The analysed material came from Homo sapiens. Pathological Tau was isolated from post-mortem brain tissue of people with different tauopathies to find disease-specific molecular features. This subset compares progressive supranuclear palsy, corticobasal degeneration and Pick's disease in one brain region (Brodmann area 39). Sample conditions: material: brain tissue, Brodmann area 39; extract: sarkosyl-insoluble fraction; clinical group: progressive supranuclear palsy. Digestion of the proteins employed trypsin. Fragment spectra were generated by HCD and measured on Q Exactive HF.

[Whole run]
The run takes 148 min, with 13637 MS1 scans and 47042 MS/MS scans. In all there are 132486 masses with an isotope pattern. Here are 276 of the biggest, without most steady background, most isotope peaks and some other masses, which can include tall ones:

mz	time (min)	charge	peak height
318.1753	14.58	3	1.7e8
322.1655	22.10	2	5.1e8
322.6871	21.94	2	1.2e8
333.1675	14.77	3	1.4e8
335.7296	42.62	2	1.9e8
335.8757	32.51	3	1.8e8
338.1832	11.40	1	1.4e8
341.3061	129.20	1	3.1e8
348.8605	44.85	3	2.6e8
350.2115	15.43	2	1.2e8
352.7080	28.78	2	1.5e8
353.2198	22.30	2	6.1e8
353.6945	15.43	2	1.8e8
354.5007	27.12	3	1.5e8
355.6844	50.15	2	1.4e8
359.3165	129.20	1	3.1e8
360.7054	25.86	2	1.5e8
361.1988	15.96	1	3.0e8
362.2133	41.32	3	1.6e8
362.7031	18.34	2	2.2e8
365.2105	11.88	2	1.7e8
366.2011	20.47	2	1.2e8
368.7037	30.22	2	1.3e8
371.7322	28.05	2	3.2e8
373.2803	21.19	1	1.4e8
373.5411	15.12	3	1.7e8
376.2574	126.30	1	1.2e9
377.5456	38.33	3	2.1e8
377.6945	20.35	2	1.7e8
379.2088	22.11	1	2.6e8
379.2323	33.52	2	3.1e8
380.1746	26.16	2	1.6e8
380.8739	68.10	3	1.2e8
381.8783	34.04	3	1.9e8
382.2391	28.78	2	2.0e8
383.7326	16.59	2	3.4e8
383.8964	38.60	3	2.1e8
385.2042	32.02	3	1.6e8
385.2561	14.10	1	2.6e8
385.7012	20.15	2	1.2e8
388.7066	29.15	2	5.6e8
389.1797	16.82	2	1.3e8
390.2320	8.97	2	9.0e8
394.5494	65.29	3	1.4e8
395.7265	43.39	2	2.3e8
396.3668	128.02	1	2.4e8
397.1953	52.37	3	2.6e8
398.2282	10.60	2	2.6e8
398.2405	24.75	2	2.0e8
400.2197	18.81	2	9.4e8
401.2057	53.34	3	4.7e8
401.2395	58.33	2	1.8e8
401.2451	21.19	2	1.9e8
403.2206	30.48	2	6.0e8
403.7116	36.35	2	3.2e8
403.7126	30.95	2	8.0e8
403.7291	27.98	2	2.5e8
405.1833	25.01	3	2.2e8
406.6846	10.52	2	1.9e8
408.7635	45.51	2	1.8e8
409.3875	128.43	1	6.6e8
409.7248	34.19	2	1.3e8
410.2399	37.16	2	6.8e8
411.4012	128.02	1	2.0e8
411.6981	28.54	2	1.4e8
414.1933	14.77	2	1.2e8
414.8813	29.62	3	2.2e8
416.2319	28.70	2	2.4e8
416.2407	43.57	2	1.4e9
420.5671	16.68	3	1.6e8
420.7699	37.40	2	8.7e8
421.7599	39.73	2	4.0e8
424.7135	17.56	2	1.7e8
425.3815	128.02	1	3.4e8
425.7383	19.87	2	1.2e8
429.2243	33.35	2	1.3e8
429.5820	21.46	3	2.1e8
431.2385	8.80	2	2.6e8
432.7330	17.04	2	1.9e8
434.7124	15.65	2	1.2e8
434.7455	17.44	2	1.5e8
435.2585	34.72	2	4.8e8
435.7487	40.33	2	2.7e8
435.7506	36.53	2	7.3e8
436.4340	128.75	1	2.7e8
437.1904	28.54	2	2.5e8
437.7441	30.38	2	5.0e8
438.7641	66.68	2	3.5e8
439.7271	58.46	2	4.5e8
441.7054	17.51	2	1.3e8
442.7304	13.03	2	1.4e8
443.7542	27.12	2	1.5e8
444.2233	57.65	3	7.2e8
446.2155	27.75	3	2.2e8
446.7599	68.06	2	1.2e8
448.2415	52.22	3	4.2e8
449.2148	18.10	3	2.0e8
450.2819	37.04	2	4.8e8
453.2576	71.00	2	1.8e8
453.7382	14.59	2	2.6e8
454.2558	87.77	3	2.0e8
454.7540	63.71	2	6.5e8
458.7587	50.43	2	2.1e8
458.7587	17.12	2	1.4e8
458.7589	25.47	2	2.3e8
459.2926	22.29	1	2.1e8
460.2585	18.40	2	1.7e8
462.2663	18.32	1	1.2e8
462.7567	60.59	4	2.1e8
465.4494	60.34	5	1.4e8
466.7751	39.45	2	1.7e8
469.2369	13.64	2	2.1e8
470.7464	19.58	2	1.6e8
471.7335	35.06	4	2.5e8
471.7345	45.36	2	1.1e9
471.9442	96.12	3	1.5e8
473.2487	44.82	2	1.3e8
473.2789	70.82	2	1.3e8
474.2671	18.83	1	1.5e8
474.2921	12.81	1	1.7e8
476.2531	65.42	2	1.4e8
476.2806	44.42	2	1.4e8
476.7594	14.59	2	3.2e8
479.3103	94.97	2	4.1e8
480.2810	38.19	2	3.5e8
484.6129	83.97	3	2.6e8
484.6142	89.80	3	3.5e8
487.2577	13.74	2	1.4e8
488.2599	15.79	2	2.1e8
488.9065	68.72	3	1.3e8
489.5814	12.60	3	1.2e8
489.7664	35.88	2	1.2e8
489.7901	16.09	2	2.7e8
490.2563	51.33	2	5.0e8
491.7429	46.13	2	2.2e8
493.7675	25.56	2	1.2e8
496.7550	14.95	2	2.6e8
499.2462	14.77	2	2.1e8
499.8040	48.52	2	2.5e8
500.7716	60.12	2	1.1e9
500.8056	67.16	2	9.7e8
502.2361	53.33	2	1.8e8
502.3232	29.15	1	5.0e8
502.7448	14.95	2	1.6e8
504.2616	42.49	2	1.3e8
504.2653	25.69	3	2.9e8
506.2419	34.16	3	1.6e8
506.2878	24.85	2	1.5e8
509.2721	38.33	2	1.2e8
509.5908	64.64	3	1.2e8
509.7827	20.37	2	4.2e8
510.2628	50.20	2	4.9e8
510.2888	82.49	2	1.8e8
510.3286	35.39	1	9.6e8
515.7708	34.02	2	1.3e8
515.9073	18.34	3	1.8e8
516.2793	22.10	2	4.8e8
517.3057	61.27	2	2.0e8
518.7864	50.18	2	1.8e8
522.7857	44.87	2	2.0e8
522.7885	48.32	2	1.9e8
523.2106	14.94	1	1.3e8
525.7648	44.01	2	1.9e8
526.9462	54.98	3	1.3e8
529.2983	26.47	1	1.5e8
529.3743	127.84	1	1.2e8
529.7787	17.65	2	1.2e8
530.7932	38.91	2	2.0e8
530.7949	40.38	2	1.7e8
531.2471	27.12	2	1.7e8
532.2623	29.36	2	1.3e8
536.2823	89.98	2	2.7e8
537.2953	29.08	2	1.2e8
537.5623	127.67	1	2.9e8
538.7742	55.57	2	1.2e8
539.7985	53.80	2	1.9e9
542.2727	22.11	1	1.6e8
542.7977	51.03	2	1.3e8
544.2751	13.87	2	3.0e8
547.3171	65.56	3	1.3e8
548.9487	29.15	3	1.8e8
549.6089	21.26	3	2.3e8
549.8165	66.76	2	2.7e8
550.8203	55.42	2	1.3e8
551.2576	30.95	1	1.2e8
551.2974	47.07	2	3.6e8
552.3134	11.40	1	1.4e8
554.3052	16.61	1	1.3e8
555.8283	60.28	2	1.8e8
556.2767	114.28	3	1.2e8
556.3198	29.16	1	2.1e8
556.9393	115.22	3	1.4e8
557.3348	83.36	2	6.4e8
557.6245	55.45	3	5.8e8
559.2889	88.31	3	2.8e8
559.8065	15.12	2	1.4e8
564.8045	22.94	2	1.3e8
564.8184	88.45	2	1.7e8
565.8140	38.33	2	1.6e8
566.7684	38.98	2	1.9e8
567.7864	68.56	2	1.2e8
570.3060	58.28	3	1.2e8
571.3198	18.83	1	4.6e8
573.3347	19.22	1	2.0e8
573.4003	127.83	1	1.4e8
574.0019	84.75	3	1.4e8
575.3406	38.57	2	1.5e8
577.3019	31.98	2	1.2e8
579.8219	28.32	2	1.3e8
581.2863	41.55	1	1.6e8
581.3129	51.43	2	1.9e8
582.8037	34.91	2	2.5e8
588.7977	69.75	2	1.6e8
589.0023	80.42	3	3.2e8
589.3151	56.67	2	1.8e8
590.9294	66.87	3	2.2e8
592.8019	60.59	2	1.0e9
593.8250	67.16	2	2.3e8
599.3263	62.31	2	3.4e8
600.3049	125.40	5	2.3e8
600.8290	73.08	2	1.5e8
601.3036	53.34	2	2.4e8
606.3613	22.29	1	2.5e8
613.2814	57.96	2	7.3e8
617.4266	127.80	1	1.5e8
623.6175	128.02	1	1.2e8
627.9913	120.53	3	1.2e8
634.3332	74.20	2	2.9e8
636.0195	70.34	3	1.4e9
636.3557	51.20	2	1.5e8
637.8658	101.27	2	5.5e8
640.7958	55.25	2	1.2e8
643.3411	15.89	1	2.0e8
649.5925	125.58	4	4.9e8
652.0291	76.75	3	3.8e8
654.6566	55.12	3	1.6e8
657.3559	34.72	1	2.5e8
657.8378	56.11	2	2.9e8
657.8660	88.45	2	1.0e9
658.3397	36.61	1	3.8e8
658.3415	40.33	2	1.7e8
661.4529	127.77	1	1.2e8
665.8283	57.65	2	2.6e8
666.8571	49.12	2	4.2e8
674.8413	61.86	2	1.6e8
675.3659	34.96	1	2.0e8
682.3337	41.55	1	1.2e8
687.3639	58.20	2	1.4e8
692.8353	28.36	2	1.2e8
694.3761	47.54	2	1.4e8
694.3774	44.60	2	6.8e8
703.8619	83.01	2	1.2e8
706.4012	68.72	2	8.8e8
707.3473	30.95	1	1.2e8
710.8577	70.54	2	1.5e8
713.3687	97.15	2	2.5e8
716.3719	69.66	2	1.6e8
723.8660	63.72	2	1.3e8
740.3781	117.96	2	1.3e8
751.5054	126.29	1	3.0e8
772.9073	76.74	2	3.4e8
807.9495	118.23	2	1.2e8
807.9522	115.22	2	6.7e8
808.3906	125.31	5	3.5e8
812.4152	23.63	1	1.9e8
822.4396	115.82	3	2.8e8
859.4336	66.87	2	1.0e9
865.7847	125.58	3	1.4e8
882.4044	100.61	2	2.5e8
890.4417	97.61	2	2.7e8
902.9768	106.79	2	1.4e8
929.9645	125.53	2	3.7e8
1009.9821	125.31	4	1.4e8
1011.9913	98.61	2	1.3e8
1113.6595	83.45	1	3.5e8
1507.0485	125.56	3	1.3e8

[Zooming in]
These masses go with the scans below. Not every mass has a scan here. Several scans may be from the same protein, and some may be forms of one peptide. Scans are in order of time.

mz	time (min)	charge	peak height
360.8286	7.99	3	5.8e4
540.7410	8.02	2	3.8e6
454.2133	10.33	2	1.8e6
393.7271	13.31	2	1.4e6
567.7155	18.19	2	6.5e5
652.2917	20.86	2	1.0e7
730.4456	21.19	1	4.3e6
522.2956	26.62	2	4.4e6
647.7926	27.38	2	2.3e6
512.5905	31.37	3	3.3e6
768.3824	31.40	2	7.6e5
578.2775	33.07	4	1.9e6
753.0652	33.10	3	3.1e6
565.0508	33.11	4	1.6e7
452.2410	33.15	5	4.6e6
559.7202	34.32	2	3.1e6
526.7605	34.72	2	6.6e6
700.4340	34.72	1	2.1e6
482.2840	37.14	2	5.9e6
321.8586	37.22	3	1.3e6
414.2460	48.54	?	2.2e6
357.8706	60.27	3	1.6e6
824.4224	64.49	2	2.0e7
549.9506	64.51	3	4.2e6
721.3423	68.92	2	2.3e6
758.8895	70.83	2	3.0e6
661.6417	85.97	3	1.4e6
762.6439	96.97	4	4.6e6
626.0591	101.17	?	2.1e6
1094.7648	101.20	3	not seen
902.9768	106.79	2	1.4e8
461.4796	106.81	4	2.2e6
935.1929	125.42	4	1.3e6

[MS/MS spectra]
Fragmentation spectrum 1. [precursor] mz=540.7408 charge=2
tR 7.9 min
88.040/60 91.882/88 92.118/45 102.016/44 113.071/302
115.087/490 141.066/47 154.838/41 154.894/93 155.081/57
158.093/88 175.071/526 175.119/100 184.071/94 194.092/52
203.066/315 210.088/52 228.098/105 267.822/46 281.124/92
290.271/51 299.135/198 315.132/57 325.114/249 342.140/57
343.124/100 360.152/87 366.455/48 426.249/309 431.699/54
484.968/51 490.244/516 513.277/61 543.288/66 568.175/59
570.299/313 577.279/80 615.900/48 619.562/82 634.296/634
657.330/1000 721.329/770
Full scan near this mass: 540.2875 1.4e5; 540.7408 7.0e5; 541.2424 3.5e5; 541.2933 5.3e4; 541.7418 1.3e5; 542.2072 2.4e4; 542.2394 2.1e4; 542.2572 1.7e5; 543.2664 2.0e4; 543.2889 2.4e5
Labelled peaks: 721.329 y6 | 634.296 y5 | 490.244 y3 | 175.119 y1 | 343.124 b3-NH3 | 158.093 y1-NH3 | 360.152 b3 | 577.279 y4 | 342.140 b3-H2O
Proposed peptide: (-17.03)-QTFSGSWER
Certainty: 99%
From: Cerebral cavernous malformations 2 protein-like (CCM2L, Q9NUG4)

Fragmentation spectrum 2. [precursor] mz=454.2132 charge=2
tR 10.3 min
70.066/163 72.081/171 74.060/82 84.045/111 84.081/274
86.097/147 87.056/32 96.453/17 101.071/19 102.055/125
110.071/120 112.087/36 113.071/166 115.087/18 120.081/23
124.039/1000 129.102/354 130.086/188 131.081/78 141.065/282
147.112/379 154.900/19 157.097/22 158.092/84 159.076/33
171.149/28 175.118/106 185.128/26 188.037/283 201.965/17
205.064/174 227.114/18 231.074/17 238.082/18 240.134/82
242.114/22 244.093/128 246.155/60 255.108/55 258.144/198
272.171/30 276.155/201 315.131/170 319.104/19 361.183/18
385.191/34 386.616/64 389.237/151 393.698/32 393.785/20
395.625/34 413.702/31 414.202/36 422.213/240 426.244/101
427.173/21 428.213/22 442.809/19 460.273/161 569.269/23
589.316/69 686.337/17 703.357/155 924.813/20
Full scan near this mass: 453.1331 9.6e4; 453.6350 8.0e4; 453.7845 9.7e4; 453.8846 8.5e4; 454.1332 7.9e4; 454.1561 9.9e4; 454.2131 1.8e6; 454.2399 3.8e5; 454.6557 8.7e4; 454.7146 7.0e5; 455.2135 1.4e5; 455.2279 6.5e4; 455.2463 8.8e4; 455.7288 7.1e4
Labelled peaks: 147.112 y1 | 129.102 y1-H2O | 141.065 b2-CH4SO | 84.081 Imm-K-NH3 | 422.213 prec-CH4SO²⁺ | 276.155 y2 | 258.144 y2-H2O | 130.086 y1-NH3 | 205.064 b2 | 315.131 int(NEA) | 460.273 y4 | 703.357 y6 | 389.237 y3 | 86.097 Imm-L/I | 102.055 Imm-E | 84.045 Imm-E-H2O | 589.316 y5 | 255.108 b3-CH4SO | 87.056 Imm-N | 428.213 int(NEAL) | 319.104 b3 | 686.337 y6-NH3
Proposed peptide: GM(+15.99)NEALEK
Certainty: 99%
From: Neurofilament light polypeptide (NEFL, P07196)

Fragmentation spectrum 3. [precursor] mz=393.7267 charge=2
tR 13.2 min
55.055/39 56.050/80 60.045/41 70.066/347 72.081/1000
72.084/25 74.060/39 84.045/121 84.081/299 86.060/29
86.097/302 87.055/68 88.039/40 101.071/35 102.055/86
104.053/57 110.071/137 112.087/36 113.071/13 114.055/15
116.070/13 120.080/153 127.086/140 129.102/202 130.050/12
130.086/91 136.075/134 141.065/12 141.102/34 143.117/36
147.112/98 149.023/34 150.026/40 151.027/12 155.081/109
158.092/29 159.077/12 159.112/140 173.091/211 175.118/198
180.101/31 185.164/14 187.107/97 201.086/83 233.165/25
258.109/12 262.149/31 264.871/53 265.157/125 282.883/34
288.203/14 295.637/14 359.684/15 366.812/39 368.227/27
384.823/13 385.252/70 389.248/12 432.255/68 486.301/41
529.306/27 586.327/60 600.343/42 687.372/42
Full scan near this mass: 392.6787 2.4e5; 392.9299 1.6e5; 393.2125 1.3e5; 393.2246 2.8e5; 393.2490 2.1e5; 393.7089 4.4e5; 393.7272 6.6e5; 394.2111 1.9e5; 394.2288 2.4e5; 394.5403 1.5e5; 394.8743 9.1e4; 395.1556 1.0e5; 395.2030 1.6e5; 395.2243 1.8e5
Labelled peaks: 72.081 Imm-V | 70.066 Imm-P | 86.097 Imm-L/I | 175.118 y1 | 159.112 a2 | 187.107 b2 | 385.252 y3 | 87.055 Imm-N | 687.372 y6 | 600.343 y5 | 486.301 y4 | 60.045 Imm-S | 74.060 Imm-T | 112.087 Imm-R-NH3 | 158.092 y1-NH3 | 368.227 y3-NH3 | 288.203 y2
Proposed peptide: VSNTPLR
Certainty: 99%
From: Paralemmin-1 (PALM, O75781)

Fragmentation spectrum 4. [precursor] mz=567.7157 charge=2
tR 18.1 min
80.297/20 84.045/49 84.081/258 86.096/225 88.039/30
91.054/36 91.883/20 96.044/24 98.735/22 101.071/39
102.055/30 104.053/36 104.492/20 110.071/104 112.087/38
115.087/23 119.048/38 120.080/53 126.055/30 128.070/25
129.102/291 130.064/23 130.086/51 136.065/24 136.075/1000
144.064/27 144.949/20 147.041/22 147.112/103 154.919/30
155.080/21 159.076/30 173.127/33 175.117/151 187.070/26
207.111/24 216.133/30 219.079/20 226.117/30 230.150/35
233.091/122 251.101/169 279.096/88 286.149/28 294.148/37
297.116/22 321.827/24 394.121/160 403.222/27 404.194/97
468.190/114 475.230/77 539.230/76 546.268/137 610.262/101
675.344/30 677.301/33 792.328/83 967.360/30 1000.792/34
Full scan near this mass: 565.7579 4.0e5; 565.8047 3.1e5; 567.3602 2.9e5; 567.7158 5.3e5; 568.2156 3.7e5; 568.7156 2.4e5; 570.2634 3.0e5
Labelled peaks: 136.075 Imm-Y | 129.102 y1-H2O | 84.081 Imm-K-NH3 | 251.101 a2 | 394.121 b3 | 546.268 y5-CH4SO | 468.190 y3 | 147.112 y1 | 610.262 y5 | 404.194 y3-CH4SO | 279.096 b2 | 792.328 y7-CH4SO | 475.230 y4-CH4SO | 539.230 y4 | 130.086 y1-NH3 | 294.148 y2 | 104.053 Imm-M | 230.150 y2-CH4SO | 88.039 Imm-D
Proposed peptide: YDDMAAC(+71.04)M(+15.99)K
Certainty: 99%
From: 14-3-3 protein zeta/delta (YWHAZ, P63104)

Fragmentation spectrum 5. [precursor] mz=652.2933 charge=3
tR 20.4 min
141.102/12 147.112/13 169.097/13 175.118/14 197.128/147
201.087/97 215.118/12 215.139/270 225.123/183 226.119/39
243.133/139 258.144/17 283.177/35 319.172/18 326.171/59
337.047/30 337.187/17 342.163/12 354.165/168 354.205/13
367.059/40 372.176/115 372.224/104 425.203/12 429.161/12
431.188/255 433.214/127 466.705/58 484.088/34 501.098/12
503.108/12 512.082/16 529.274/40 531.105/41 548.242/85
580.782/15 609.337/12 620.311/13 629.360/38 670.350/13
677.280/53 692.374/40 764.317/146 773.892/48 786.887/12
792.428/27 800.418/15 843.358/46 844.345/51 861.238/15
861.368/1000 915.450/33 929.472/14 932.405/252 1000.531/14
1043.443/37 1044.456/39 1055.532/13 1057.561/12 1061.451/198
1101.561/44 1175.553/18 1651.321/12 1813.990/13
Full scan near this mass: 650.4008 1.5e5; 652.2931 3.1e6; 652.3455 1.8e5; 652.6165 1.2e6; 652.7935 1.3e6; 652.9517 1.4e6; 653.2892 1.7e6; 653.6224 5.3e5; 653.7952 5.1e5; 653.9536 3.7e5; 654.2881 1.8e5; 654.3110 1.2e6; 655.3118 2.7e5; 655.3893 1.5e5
Labelled peaks: 215.139 a2 | 932.405 y8 | 225.123 b2-H2O | 354.165 b3-H2O | 243.133 b2 | 372.176 b3 | 466.705 y8²⁺ | 147.112 y1
Proposed peptide: EIEIDYTGTEPSSPC(+71.04)NK with an M+1 precursor
Certainty: 30%
From: Cell cycle control protein 50A (TMEM30A, Q9NV96), if the peptide is right

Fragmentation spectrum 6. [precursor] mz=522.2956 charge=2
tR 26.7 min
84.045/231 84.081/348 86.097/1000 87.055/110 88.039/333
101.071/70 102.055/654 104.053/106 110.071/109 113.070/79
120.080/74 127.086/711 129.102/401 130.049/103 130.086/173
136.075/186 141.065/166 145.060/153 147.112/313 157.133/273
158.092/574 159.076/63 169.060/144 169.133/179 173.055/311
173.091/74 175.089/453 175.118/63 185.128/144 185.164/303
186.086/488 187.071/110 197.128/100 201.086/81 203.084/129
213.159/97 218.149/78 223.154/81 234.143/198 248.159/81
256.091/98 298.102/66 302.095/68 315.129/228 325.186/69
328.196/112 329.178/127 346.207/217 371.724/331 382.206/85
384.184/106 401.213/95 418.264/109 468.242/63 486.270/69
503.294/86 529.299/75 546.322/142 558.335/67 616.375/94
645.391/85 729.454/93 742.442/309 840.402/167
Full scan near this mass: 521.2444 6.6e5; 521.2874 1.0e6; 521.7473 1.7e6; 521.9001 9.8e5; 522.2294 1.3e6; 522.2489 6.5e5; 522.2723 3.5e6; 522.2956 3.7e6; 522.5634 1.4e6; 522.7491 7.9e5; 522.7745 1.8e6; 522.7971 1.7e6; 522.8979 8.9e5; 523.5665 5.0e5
Labelled peaks: 86.097 Imm-L/I | 158.092 a2 | 186.086 b2 | 129.102 y1-H2O | 84.081 Imm-K-NH3 | 88.039 Imm-D | 147.112 y1 | 84.045 Imm-Q-NH3 | 130.086 y1-NH3 | 169.060 b2-NH3 | 87.055 Imm-N | 218.149 y2 | 101.071 Imm-Q
Proposed peptide: GQGDLLKNAK
Certainty: 90%
From: Inactive phospholipase C-like protein 1 (PLCL1, Q15111)
Apparently also in the isolation window: DGEPVQGLTK (2+), giving 173.055 b2 | 248.159 y2 | 418.264 y4 | 546.322 y5 | 645.391 y6 | 742.442 y7

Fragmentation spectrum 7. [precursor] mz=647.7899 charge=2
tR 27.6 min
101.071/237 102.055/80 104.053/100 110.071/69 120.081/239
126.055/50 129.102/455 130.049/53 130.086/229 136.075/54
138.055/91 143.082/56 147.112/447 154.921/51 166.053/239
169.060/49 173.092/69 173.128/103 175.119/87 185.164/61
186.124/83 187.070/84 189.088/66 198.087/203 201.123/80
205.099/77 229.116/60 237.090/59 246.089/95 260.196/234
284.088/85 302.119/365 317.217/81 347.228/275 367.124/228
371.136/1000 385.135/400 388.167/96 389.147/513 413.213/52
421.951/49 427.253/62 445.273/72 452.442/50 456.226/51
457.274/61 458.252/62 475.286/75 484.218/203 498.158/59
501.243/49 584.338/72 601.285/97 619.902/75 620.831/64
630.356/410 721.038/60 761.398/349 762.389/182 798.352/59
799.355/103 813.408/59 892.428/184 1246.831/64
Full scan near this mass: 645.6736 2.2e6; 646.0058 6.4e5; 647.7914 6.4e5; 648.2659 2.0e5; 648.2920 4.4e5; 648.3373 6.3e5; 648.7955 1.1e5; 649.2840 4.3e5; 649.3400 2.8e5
Labelled peaks: 129.102 y1-H2O | 147.112 y1 | 630.356 y6 | 385.135 b4-H2O | 761.398 y7 | 101.071 Imm-Q | 130.086 y1-NH3 | 892.428 y8 | 104.053 Imm-M | 284.088 b3-H2O | 187.070 b2 | 317.217 y3 | 201.123 y2-NH3 | 102.055 a1 | 445.273 y4 | 413.213 int(GQQV) | 169.060 b2-H2O
Proposed peptide: EGDTMMGQQVAK
Certainty: 99%
From: Prostaglandin reductase 1 (PTGR1, Q14914)

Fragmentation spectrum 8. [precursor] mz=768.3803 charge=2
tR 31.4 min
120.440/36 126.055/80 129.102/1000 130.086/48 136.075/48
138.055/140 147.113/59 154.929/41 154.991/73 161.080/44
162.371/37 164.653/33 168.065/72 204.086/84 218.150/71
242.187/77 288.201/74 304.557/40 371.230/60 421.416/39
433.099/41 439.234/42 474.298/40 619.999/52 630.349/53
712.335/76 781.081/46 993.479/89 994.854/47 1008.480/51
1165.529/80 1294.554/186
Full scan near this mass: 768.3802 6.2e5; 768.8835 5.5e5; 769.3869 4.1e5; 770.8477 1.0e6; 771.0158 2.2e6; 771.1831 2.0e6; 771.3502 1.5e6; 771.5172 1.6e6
Labelled peaks: 129.102 y1-H2O | 1294.554 y12 | 993.479 y9 | 1165.529 y11 | 242.187 b2 | 218.150 y2 | 371.230 b3 | 147.113 y1 | 630.349 y6 | 130.086 y1-NH3
Proposed peptide: LKEGDTMMGQQVAK
Certainty: 90%
From: Prostaglandin reductase 1 (PTGR1, Q14914)

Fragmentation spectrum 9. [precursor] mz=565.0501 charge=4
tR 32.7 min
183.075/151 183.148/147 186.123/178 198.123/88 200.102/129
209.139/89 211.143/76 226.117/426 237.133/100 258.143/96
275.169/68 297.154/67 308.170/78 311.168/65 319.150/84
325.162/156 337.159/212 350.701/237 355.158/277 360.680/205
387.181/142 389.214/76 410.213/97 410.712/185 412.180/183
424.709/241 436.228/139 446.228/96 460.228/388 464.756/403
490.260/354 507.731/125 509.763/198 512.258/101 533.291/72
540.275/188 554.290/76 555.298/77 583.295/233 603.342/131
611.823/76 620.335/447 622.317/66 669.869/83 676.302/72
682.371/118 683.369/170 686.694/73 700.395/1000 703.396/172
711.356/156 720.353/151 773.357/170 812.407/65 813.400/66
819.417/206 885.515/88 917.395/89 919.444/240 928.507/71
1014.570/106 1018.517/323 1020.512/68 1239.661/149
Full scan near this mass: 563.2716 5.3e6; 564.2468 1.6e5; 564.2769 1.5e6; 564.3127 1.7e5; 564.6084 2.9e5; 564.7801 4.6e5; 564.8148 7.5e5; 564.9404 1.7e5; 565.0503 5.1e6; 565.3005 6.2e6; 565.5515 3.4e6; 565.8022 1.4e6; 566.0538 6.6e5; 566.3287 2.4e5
Labelled peaks: 700.395 y6 | 620.335 y11²⁺ | 226.117 int(PQ) | 460.228 b8²⁺ | 490.260 y4 | 1018.517 b9 | 355.158 int(PQE) | 424.709 b7²⁺ | 919.444 b8 | 350.701 y6²⁺ | 583.295 b5 | 337.159 b3 | 509.763 b9²⁺ | 540.275 int(PQEGK) | 412.180 int(PQEG) | 186.123 int(GK) | 683.369 y6-NH3 | 711.356 b6 | 183.075 b2-NH3 | 1239.661 y11 | 183.148 int(PI-CO) | 436.228 b4 | 603.342 y5 | 200.102 b2 | 512.258 int(QHVF) | 237.133 int(HV) | 258.143 y2-NH3 | 209.139 int(HV-CO) | 885.515 y8 | 198.123 int(PQ-CO) | 319.150 b3-H2O | 669.869 y12²⁺ | 308.170 int(HAV) | 555.298 a5 | 554.290 int(PITNQ) | 211.143 int(PI) | 611.823 y11-NH3²⁺ | 389.214 y3 | 686.694 y18³⁺ | 275.169 y2 | 622.317 b11²⁺
Proposed peptide: AQHVFQHAVPQEGKPITNQK
Certainty: 99%
From: Bleomycin hydrolase (BLMH, Q13867)

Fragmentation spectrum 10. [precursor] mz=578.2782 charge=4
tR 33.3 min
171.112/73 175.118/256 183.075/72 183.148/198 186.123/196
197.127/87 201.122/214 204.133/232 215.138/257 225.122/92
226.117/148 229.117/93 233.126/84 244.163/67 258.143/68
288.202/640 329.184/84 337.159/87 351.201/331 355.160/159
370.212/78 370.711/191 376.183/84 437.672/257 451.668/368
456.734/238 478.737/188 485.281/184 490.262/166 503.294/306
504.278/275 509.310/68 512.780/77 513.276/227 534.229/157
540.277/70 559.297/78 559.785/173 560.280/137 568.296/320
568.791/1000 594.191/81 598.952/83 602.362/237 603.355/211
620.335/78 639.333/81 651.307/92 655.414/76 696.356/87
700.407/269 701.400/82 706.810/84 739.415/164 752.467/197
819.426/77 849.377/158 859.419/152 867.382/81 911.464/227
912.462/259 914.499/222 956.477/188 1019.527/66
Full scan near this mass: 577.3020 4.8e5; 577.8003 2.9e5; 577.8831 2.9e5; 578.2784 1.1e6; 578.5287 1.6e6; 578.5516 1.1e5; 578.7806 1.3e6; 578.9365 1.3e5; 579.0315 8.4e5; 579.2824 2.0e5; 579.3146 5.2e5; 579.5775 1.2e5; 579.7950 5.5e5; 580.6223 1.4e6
Labelled peaks: 700.407 y6 | 603.355 y5 | 490.262 y4 | 534.229 y9²⁺ | 337.159 b3 | 183.075 b2-NH3 | 258.143 y2-NH3
Proposed peptide: AQHVFQHAVPQEGKPITNQK with an iron(III) ion in place of three protons (+52.911 Da) (unlocalised)
Certainty: 40%
From: Bleomycin hydrolase (BLMH, Q13867), if the peptide is right

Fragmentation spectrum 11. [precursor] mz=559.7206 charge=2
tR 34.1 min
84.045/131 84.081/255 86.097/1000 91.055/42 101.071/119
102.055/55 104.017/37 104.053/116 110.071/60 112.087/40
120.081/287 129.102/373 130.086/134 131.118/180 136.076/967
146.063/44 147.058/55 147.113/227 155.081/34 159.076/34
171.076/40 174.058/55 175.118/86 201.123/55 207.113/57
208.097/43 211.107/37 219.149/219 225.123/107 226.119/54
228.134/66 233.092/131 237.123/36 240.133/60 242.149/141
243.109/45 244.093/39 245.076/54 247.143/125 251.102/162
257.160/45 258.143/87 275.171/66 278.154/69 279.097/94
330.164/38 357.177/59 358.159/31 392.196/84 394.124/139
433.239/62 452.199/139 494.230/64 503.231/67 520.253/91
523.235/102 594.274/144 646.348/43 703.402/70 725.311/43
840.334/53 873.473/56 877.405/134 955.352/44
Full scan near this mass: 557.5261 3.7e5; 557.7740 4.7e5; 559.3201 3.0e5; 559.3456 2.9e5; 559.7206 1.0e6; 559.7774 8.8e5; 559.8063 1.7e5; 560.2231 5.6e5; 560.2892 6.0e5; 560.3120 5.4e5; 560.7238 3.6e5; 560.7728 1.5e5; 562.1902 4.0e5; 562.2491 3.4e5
Against scan 4, the neutral mass is about 15.99 Da lighter. Shared peaks include scan 4's b2, b3 and y1. Shifted by that mass: that scan's y2 to 278.154, y3 to 452.199, y4 to 523.235, y5 to 594.274.
Labelled peaks: 136.076 Imm-Y | 129.102 y1-H2O | 84.081 Imm-K-NH3 | 147.113 y1 | 251.102 a2 | 594.274 y5 | 394.124 b3 | 452.199 y3 | 130.086 y1-NH3 | 104.053 Imm-M | 523.235 y4 | 279.097 b2 | 278.154 y2 | 840.334 y7 | 725.311 y6
Proposed peptide: YDDMAAC(+71.04)MK
Certainty: 99%
From: 14-3-3 protein zeta/delta (YWHAZ, P63104)

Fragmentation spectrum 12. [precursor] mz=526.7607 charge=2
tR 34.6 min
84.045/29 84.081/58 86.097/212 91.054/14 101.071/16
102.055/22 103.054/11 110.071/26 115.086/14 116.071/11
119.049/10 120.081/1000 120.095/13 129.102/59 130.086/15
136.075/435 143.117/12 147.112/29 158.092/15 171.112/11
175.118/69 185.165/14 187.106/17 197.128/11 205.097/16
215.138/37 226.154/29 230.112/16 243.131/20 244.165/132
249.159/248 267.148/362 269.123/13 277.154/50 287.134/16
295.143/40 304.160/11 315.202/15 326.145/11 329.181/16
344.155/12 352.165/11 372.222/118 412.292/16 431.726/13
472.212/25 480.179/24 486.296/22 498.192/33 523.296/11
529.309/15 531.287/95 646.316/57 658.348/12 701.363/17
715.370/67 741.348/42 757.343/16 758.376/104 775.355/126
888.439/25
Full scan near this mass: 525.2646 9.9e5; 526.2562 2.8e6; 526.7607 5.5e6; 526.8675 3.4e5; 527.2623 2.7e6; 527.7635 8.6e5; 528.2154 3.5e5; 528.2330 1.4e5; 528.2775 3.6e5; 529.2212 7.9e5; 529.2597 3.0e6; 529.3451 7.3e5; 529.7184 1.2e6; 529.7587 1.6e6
Labelled peaks: 120.081 Imm-F | 267.148 a2 | 244.165 y2 | 372.222 y4 | 758.376 y8 | 129.102 y1-H2O | 84.081 Imm-K-NH3 | 741.348 y8-NH3 | 295.143 b2 | 147.112 y1 | 226.154 y2-H2O | 701.363 y7 | 205.097 int(FG) | 130.086 y1-NH3 | 529.309 y5 | 315.202 y3 | 352.165 b3
Proposed peptide: FFGGDR(+0.98)GAPK
Certainty: 90%
From: Myelin basic protein (MBP, P02686)

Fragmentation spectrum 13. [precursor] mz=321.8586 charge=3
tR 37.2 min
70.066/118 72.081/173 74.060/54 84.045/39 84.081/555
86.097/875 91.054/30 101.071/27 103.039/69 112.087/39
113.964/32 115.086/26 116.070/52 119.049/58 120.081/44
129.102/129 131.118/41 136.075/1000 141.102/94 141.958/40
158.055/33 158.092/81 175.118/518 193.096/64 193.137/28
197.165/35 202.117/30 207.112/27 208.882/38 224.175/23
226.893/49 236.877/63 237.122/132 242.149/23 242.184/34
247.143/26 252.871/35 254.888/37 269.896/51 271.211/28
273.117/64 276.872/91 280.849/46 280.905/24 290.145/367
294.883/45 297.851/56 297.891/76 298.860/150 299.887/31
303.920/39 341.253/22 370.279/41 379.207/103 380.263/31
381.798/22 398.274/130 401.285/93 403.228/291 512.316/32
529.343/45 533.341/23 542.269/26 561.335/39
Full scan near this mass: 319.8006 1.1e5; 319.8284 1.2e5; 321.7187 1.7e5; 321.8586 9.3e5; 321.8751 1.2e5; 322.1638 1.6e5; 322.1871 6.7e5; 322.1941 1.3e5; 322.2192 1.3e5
Labelled peaks: 136.075 Imm-Y | 86.097 Imm-L/I | 84.081 Imm-K-NH3 | 175.118 y1 | 290.145 y2 | 403.228 y3 | 72.081 Imm-V | 398.274 b4 | 158.092 y1-NH3 | 273.117 y2-NH3 | 370.279 a4 | 112.087 Imm-R-NH3 | 561.335 b5 | 242.184 b2 | 380.263 b4-H2O | 202.117 y3²⁺ | 533.341 a5 | 224.175 b2-H2O | 341.253 b3
Proposed peptide: KLVGYLDR
Certainty: 99%
From: Prosaposin (PSAP, P07602)

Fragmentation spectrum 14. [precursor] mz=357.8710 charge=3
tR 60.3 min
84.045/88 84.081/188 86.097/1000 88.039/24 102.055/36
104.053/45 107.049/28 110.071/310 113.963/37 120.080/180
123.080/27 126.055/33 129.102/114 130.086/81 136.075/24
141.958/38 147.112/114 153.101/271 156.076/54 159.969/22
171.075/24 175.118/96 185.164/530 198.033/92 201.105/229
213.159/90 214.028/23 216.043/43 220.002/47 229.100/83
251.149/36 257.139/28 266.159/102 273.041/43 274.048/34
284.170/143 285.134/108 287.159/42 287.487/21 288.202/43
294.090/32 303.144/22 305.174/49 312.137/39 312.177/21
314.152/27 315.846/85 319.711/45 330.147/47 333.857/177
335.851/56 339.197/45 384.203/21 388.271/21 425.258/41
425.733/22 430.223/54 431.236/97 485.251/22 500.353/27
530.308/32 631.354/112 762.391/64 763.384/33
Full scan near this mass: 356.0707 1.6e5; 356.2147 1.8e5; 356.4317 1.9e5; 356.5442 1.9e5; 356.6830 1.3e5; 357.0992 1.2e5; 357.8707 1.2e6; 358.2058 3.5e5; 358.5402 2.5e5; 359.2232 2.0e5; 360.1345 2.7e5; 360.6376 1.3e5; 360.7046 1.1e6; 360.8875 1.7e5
Labelled peaks: 86.097 Imm-L/I | 185.164 a2 | 110.071 Imm-H | 201.105 int(PM-CO) | 84.081 Imm-K-NH3 | 120.080 Imm-F | 284.170 y2 | 147.112 y1 | 129.102 y1-H2O | 631.354 y5 | 285.134 int(FH) | 266.159 y2-H2O | 431.236 y3 | 213.159 b2 | 229.100 int(PM) | 130.086 y1-NH3 | 762.391 y6 | 430.223 y7²⁺ | 330.147 int(PMT) | 104.053 Imm-M | 312.137 int(PMT-H2O) | 530.308 y4 | 257.139 y4-NH3²⁺ | 485.251 int(TVFH) | 384.203 int(VFH)
Proposed peptide: LVPMTVFHK
Certainty: 99%
From: Prolyl endopeptidase-like (PREPL, Q4J6C6)

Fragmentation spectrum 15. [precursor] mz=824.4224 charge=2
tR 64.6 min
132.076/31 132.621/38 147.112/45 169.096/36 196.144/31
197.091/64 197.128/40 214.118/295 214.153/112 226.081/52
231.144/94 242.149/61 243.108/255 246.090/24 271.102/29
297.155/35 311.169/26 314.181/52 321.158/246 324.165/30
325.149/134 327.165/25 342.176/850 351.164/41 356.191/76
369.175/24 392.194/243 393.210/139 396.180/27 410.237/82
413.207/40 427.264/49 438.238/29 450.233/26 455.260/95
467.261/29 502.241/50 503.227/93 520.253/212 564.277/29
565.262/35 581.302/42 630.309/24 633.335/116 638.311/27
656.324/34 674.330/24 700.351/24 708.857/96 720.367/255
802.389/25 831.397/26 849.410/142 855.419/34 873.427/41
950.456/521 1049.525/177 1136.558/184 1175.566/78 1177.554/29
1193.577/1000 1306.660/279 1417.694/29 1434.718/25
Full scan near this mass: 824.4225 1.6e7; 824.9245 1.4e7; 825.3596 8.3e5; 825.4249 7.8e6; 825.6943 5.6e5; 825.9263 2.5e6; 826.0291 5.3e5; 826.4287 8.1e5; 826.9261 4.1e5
Labelled peaks: 1193.577 y11 | 342.176 b3 | 950.456 y8 | 214.118 b2 | 1306.660 y12 | 243.108 int(NQ) | 720.367 y6 | 321.158 y2 | 392.194 y3 | 520.253 y4 | 1136.558 y10 | 1049.525 y9 | 849.410 y7 | 325.149 b3-NH3 | 633.335 y5 | 214.153 int(QI-CO) | 708.857 y13-H2O²⁺ | 455.260 b4 | 503.227 y4-NH3 | 1175.566 y11-H2O | 356.191 int(NQI) | 197.091 b2-NH3 | 242.149 int(QI) | 314.181 a3 | 502.241 y4-H2O | 427.264 a4 | 147.112 y1 | 581.302 b6-H2O | 324.165 b3-H2O | 1417.694 y13-NH3 | 831.397 y7-H2O | 1434.718 y13 | 246.090 int(AC(+71.04))
Proposed peptide: VNQIGSVTESLQAC(+71.04)K
Certainty: 85%
Also possible: VNQIGSVTESIQAC(+71.04)K (15%)
Leucine and isoleucine cannot be told apart here.
From: Alpha-enolase (ENO1, P06733) (or a close relative)

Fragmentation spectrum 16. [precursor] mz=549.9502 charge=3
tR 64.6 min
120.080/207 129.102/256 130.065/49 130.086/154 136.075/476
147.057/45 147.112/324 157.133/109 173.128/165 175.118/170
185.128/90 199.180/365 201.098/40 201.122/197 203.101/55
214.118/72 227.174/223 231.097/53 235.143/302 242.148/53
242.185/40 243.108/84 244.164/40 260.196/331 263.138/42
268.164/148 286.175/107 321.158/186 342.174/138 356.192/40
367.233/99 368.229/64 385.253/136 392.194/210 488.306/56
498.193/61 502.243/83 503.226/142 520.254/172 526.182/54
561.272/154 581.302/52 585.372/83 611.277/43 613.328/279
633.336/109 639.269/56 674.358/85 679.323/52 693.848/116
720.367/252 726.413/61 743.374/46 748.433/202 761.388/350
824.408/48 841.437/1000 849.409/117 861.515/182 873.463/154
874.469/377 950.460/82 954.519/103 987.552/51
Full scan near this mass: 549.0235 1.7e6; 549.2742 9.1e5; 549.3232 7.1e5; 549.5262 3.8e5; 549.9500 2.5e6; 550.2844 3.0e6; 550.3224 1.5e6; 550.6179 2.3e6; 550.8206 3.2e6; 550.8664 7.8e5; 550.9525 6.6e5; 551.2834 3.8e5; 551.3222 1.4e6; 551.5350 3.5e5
The same neutral mass as scan 15, in a different charge state and at about the same time. Recurring here: scan 15's y1, y2, y3, y4, y5, y6, y7 and y8.
Labelled peaks: 147.112 y1 | 129.102 y1-H2O | 720.367 y6 | 392.194 y3 | 321.158 y2 | 520.254 y4 | 130.086 y1-NH3 | 503.226 y4-NH3 | 342.174 b3 | 849.409 y7 | 633.336 y5 | 502.243 y4-H2O | 950.460 y8 | 214.118 b2 | 581.302 b6-H2O | 356.192 int(NQI)
Proposed peptide: VNQIGSVTESLQAC(+71.04)K
Certainty: 85%
Also possible: VNQIGSVTESIQAC(+71.04)K (15%)
Leucine and isoleucine cannot be told apart here.
From: Alpha-enolase (ENO1, P06733) (or a close relative)
Apparently also in the isolation window: YVDSEGHLYTVPIR (3+), giving 175.118 y1 | 263.138 b2 | 385.253 y3 | 585.372 y5 | 748.433 y6 | 861.515 y7

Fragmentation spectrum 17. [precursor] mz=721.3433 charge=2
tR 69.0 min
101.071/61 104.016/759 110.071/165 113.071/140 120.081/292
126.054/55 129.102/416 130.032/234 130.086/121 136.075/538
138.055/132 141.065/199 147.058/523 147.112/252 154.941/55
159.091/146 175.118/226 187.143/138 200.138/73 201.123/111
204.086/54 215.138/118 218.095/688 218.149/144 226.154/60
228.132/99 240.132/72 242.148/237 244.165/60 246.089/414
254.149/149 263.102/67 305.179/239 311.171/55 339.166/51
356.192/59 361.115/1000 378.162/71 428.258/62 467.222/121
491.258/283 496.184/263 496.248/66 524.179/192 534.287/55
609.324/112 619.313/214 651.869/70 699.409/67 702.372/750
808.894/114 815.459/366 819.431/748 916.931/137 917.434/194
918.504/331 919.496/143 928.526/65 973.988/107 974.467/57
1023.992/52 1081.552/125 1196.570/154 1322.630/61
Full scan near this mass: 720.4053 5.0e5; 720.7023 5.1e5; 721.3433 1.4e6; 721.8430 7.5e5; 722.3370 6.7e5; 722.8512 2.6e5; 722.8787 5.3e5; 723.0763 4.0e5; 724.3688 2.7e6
Labelled peaks: 361.115 b3 | 819.431 y8 | 218.095 a2 | 136.075 Imm-Y | 147.058 a1 | 129.102 y1-H2O | 246.089 b2 | 918.504 y9 | 491.258 y4 | 496.184 a4 | 147.112 y1 | 305.179 y3 | 619.313 y6 | 524.179 b4 | 159.091 Imm-W | 218.149 y2 | 1081.552 y10 | 130.086 y1-NH3 | 201.123 y2-NH3 | 200.138 y2-H2O | 378.162 int(DYV)
Proposed peptide: C(+71.04)ADYVVTGAWSAK
Certainty: 99%
From: Phosphoserine aminotransferase (PSAT1, Q9Y617)

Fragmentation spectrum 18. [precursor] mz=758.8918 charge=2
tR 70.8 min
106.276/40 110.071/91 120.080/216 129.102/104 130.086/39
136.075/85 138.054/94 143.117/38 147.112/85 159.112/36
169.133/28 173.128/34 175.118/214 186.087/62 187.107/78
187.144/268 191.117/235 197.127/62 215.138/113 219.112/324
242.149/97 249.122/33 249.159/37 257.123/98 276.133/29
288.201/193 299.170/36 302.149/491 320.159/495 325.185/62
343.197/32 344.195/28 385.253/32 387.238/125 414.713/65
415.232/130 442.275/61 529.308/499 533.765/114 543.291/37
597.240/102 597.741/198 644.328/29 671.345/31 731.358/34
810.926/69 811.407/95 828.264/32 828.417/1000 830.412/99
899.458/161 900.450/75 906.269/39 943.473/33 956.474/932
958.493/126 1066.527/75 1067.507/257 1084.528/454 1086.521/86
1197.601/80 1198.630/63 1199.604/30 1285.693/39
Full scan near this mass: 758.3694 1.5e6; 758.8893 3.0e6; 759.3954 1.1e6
Labelled peaks: 828.417 y8 | 956.474 y10 | 529.308 y5 | 320.159 b3 | 302.149 b3-H2O | 1084.528 y11 | 219.112 b2 | 187.144 int(TI-CO) | 1067.507 y11-NH3 | 191.117 a2 | 120.080 Imm-F | 175.118 y1 | 288.201 y2 | 899.458 y9 | 415.232 b4-H2O | 533.765 y11-H2O²⁺ | 215.138 int(TI) | 257.123 int(QGA) | 242.149 int(IQ) | 1066.527 y11-H2O | 414.713 y8²⁺ | 197.127 int(TI-H2O) | 325.185 int(TIQ-H2O) | 186.087 int(QG) | 442.275 y4 | 543.291 b5-H2O | 299.170 int(IQG) | 731.358 y7 | 249.122 int(FT) | 343.197 int(TIQ) | 385.253 y3 | 671.345 b7-H2O | 644.328 y6
Proposed peptide: AFTIQGAPSDSGPLR
Certainty: 99%
From: Amphiphysin (AMPH, P49418)

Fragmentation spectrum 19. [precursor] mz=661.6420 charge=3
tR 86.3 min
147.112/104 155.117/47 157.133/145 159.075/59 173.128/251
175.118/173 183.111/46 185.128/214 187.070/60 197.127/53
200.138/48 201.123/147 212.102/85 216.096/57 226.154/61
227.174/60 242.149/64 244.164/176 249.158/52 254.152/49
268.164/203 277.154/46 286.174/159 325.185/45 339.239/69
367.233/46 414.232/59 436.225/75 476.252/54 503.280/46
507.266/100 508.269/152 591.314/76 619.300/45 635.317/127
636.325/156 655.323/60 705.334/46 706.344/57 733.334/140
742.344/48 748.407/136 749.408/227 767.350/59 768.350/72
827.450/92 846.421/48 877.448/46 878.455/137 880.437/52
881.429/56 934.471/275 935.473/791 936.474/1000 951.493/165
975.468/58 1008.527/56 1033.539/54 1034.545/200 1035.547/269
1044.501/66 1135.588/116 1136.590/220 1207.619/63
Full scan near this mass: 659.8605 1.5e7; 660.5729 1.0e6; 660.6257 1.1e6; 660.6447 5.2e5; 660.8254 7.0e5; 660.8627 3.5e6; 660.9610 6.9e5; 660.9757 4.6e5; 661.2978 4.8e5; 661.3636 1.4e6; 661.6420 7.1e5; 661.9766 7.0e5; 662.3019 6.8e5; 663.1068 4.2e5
Labelled peaks: 733.334 y14-NH3²⁺ | 147.112 y1 | 827.450 y7 | 187.070 b2 | 414.232 y7²⁺ | 159.075 a2 | 503.280 y4
Proposed peptide: DATNVGDEGGFAPNILENK and a sodium ion in place of a proton (+21.982 Da), position not fixed by the fragments
Certainty: 40%
From: Alpha-enolase (ENO1, P06733), if the peptide is right

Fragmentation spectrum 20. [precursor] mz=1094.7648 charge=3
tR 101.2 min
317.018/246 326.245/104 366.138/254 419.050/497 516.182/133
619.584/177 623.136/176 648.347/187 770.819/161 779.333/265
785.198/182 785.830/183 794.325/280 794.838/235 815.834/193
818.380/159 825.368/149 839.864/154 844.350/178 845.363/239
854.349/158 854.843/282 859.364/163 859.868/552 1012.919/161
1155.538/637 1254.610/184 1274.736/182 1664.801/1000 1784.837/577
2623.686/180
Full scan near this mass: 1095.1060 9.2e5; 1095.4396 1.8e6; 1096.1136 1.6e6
Labelled peaks: none made
Proposed peptide: no reliable match

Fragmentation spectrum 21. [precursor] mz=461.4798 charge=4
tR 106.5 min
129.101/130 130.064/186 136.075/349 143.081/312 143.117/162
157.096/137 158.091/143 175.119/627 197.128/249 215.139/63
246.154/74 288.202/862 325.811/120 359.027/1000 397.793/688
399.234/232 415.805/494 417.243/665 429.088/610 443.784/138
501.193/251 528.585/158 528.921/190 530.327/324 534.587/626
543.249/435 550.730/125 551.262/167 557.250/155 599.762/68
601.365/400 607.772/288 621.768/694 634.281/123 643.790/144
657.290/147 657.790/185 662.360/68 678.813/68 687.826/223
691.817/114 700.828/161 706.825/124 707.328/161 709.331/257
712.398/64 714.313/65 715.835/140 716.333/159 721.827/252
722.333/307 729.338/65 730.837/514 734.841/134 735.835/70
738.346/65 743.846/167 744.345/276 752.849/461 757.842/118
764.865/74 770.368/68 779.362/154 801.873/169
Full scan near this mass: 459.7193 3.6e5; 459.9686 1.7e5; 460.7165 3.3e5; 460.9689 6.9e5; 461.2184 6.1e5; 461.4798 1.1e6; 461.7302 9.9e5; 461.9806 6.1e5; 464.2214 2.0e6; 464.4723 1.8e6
Labelled peaks: 288.202 y2 | 417.243 y3 | 175.119 y1 | 752.849 y14²⁺ | 601.365 y5 | 136.075 Imm-Y | 530.327 y4 | 143.081 b2 | 744.345 y14-NH3²⁺ | 709.331 y13²⁺ | 399.234 y3-H2O | 551.262 y9²⁺ | 743.846 y14-H2O²⁺ | 700.828 y13-NH3²⁺ | 158.091 y1-NH3
Proposed peptide: AAVPSGASTGIYEALELR with a potassium ion in place of a proton (+37.956 Da) (unlocalised)
Certainty: 90%
From: Alpha-enolase (ENO1, P06733) (or a close relative)

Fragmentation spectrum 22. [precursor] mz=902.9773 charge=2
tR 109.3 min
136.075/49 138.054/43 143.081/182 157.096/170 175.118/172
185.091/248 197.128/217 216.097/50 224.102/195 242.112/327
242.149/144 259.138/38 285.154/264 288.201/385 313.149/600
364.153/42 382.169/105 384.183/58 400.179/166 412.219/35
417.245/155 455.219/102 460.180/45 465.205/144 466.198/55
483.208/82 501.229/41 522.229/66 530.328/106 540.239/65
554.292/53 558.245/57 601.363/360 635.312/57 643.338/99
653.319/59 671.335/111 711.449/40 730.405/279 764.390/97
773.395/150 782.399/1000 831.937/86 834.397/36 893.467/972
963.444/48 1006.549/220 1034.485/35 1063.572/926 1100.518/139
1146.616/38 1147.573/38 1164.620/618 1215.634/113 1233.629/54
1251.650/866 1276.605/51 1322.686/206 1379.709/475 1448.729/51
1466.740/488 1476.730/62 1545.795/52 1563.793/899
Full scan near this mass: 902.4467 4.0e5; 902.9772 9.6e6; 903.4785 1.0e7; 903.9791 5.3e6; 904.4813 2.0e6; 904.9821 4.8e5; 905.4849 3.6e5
Relative to scan 21, the neutral mass is about 37.95 Da lighter. The peaks in common include that scan's b2, y1, y2, y3, y4 and y5.
Labelled peaks: 782.399 y15²⁺ | 893.467 y7 | 1063.572 y9 | 1563.793 y15 | 1251.650 y11 | 1164.620 y10 | 313.149 int(PSGA) | 1466.740 y14 | 1379.709 y13 | 288.201 y2 | 601.363 y5 | 242.112 int(PSG) | 730.405 y6 | 185.091 int(PS) | 1006.549 y8 | 197.128 int(VP) | 1322.686 y12 | 224.102 int(PSG-H2O) | 143.081 b2 | 175.118 y1 | 157.096 int(PS-CO) | 400.179 int(PSGAS) | 417.245 y3 | 773.395 y15-H2O²⁺ | 242.149 b3 | 530.328 y4 | 831.937 y16²⁺ | 554.292 b7 | 1545.795 y15-H2O | 1448.729 y14-H2O | 216.097 int(SGA) | 136.075 Imm-Y | 501.229 int(PSGAST) | 1146.616 y10-H2O
Proposed peptide: AAVPSGASTGIYEALELR
Certainty: 99%
From: Alpha-enolase (ENO1, P06733) (or a close relative)

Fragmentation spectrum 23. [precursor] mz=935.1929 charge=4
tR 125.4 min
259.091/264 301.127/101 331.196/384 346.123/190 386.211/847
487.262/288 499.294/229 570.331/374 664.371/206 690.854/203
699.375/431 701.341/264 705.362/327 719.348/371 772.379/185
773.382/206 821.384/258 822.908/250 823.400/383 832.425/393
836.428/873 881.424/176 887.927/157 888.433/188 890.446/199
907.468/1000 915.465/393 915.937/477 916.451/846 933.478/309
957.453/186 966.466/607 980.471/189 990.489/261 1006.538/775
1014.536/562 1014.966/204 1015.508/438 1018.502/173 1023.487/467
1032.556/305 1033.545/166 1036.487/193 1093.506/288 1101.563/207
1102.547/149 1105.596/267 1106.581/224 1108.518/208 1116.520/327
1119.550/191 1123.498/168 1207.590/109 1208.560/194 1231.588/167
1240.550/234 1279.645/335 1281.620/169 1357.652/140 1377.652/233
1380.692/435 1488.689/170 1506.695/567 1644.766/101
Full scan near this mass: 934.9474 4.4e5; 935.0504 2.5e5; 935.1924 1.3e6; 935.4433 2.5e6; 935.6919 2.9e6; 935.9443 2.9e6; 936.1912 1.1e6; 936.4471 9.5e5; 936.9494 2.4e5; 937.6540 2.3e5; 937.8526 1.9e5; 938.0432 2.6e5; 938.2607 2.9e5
Labelled peaks: 907.468 y8 | 836.428 y7 | 386.211 y3 | 1006.538 y9 | 966.466 y17²⁺ | 1506.695 b13 | 1014.536 b9-H2O | 915.937 y16²⁺ | 1023.487 y18²⁺ | 1380.692 y12 | 699.375 y6 | 832.425 b7 | 915.465 b8-H2O | 570.331 y5 | 719.348 b6 | 1279.645 y11 | 1116.520 y19²⁺ | 933.478 b8 | 1032.556 b9 | 1105.596 y10 | 259.091 int(EE) | 701.341 b6-H2O | 822.908 y14²⁺ | 1377.652 b12 | 499.294 y4 | 1101.563 b10-H2O | 1014.966 y18-NH3²⁺ | 690.854 y12²⁺ | 890.446 y8-NH3 | 346.123 int(SEE) | 957.453 y17-H2O²⁺ | 772.379 y13²⁺ | 1488.689 b13-H2O | 301.127 int(WN)
Proposed peptide: YFAHSILTVSEEEWNTGETYTC(+71.04)VVAHEALPNR
Certainty: 99%
From: Immunoglobulin heavy constant mu (IGHM, P01871)

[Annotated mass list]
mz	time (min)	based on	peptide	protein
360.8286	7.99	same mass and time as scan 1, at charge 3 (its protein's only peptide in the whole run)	(-17.03)-QTFSGSWER	CCM2L (rests on one peptide)
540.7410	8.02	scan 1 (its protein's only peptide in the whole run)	(-17.03)-QTFSGSWER	CCM2L (rests on one peptide)
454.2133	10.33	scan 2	GM(+15.99)NEALEK	NEFL
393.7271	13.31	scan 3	VSNTPLR	PALM
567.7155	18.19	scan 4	YDDMAAC(+71.04)M(+15.99)K	YWHAZ
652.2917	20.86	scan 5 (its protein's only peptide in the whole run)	EIEIDYTGTEPSSPC(+71.04)NK with an M+1 precursor (only a guess)	TMEM30A, if the peptide is right (rests on one peptide)
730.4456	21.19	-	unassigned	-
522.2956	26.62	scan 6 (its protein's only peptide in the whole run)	GQGDLLKNAK	PLCL1 (rests on one peptide)
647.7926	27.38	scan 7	EGDTMMGQQVAK	PTGR1
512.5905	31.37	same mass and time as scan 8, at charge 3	LKEGDTMMGQQVAK	PTGR1
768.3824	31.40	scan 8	LKEGDTMMGQQVAK	PTGR1
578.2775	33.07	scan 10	AQHVFQHAVPQEGKPITNQK + an iron(III) ion in place of three protons (+52.911 Da) (site open) (only a guess)	BLMH, if the peptide is right
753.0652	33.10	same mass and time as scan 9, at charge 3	AQHVFQHAVPQEGKPITNQK	BLMH
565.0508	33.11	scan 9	AQHVFQHAVPQEGKPITNQK	BLMH
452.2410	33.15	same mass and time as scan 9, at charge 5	AQHVFQHAVPQEGKPITNQK	BLMH
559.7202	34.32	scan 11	YDDMAAC(+71.04)MK	YWHAZ
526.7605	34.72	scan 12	FFGGDR(+0.98)GAPK	MBP
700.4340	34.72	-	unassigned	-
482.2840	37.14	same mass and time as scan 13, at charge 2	KLVGYLDR	PSAP
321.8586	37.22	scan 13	KLVGYLDR	PSAP
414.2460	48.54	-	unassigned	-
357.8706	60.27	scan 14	LVPMTVFHK	PREPL
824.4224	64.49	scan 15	VNQIGSVTESLQAC(+71.04)K	ENO1 (or a close relative)
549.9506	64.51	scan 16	VNQIGSVTESLQAC(+71.04)K	ENO1 (or a close relative)
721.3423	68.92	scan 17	C(+71.04)ADYVVTGAWSAK	PSAT1
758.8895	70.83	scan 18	AFTIQGAPSDSGPLR	AMPH
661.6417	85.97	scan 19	DATNVGDEGGFAPNILENK plus a sodium ion in place of a proton (+21.982 Da), site not determined (only a guess)	ENO1, if the peptide is right
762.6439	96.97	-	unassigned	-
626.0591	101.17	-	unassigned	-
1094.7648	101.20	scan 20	unassigned	-
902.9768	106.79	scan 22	AAVPSGASTGIYEALELR	ENO1 (or a close relative)
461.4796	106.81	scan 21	AAVPSGASTGIYEALELR with a potassium ion in place of a proton (+37.956 Da) (unlocalised)	ENO1 (or a close relative)
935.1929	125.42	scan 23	YFAHSILTVSEEEWNTGETYTC(+71.04)VVAHEALPNR	IGHM

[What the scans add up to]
- Scans 7 and 8: 2 peptides of Prostaglandin reductase 1 (PTGR1, Q14914). These scans cover residues 57-70 of its 329 residues.
- Scans 15, 16, 21 and 22: 2 peptides of Alpha-enolase (ENO1, P06733). These scans cover residues 33-50 and 344-358 of its 434 residues. Each could also come from a close relative. Scan 19 may belong here too.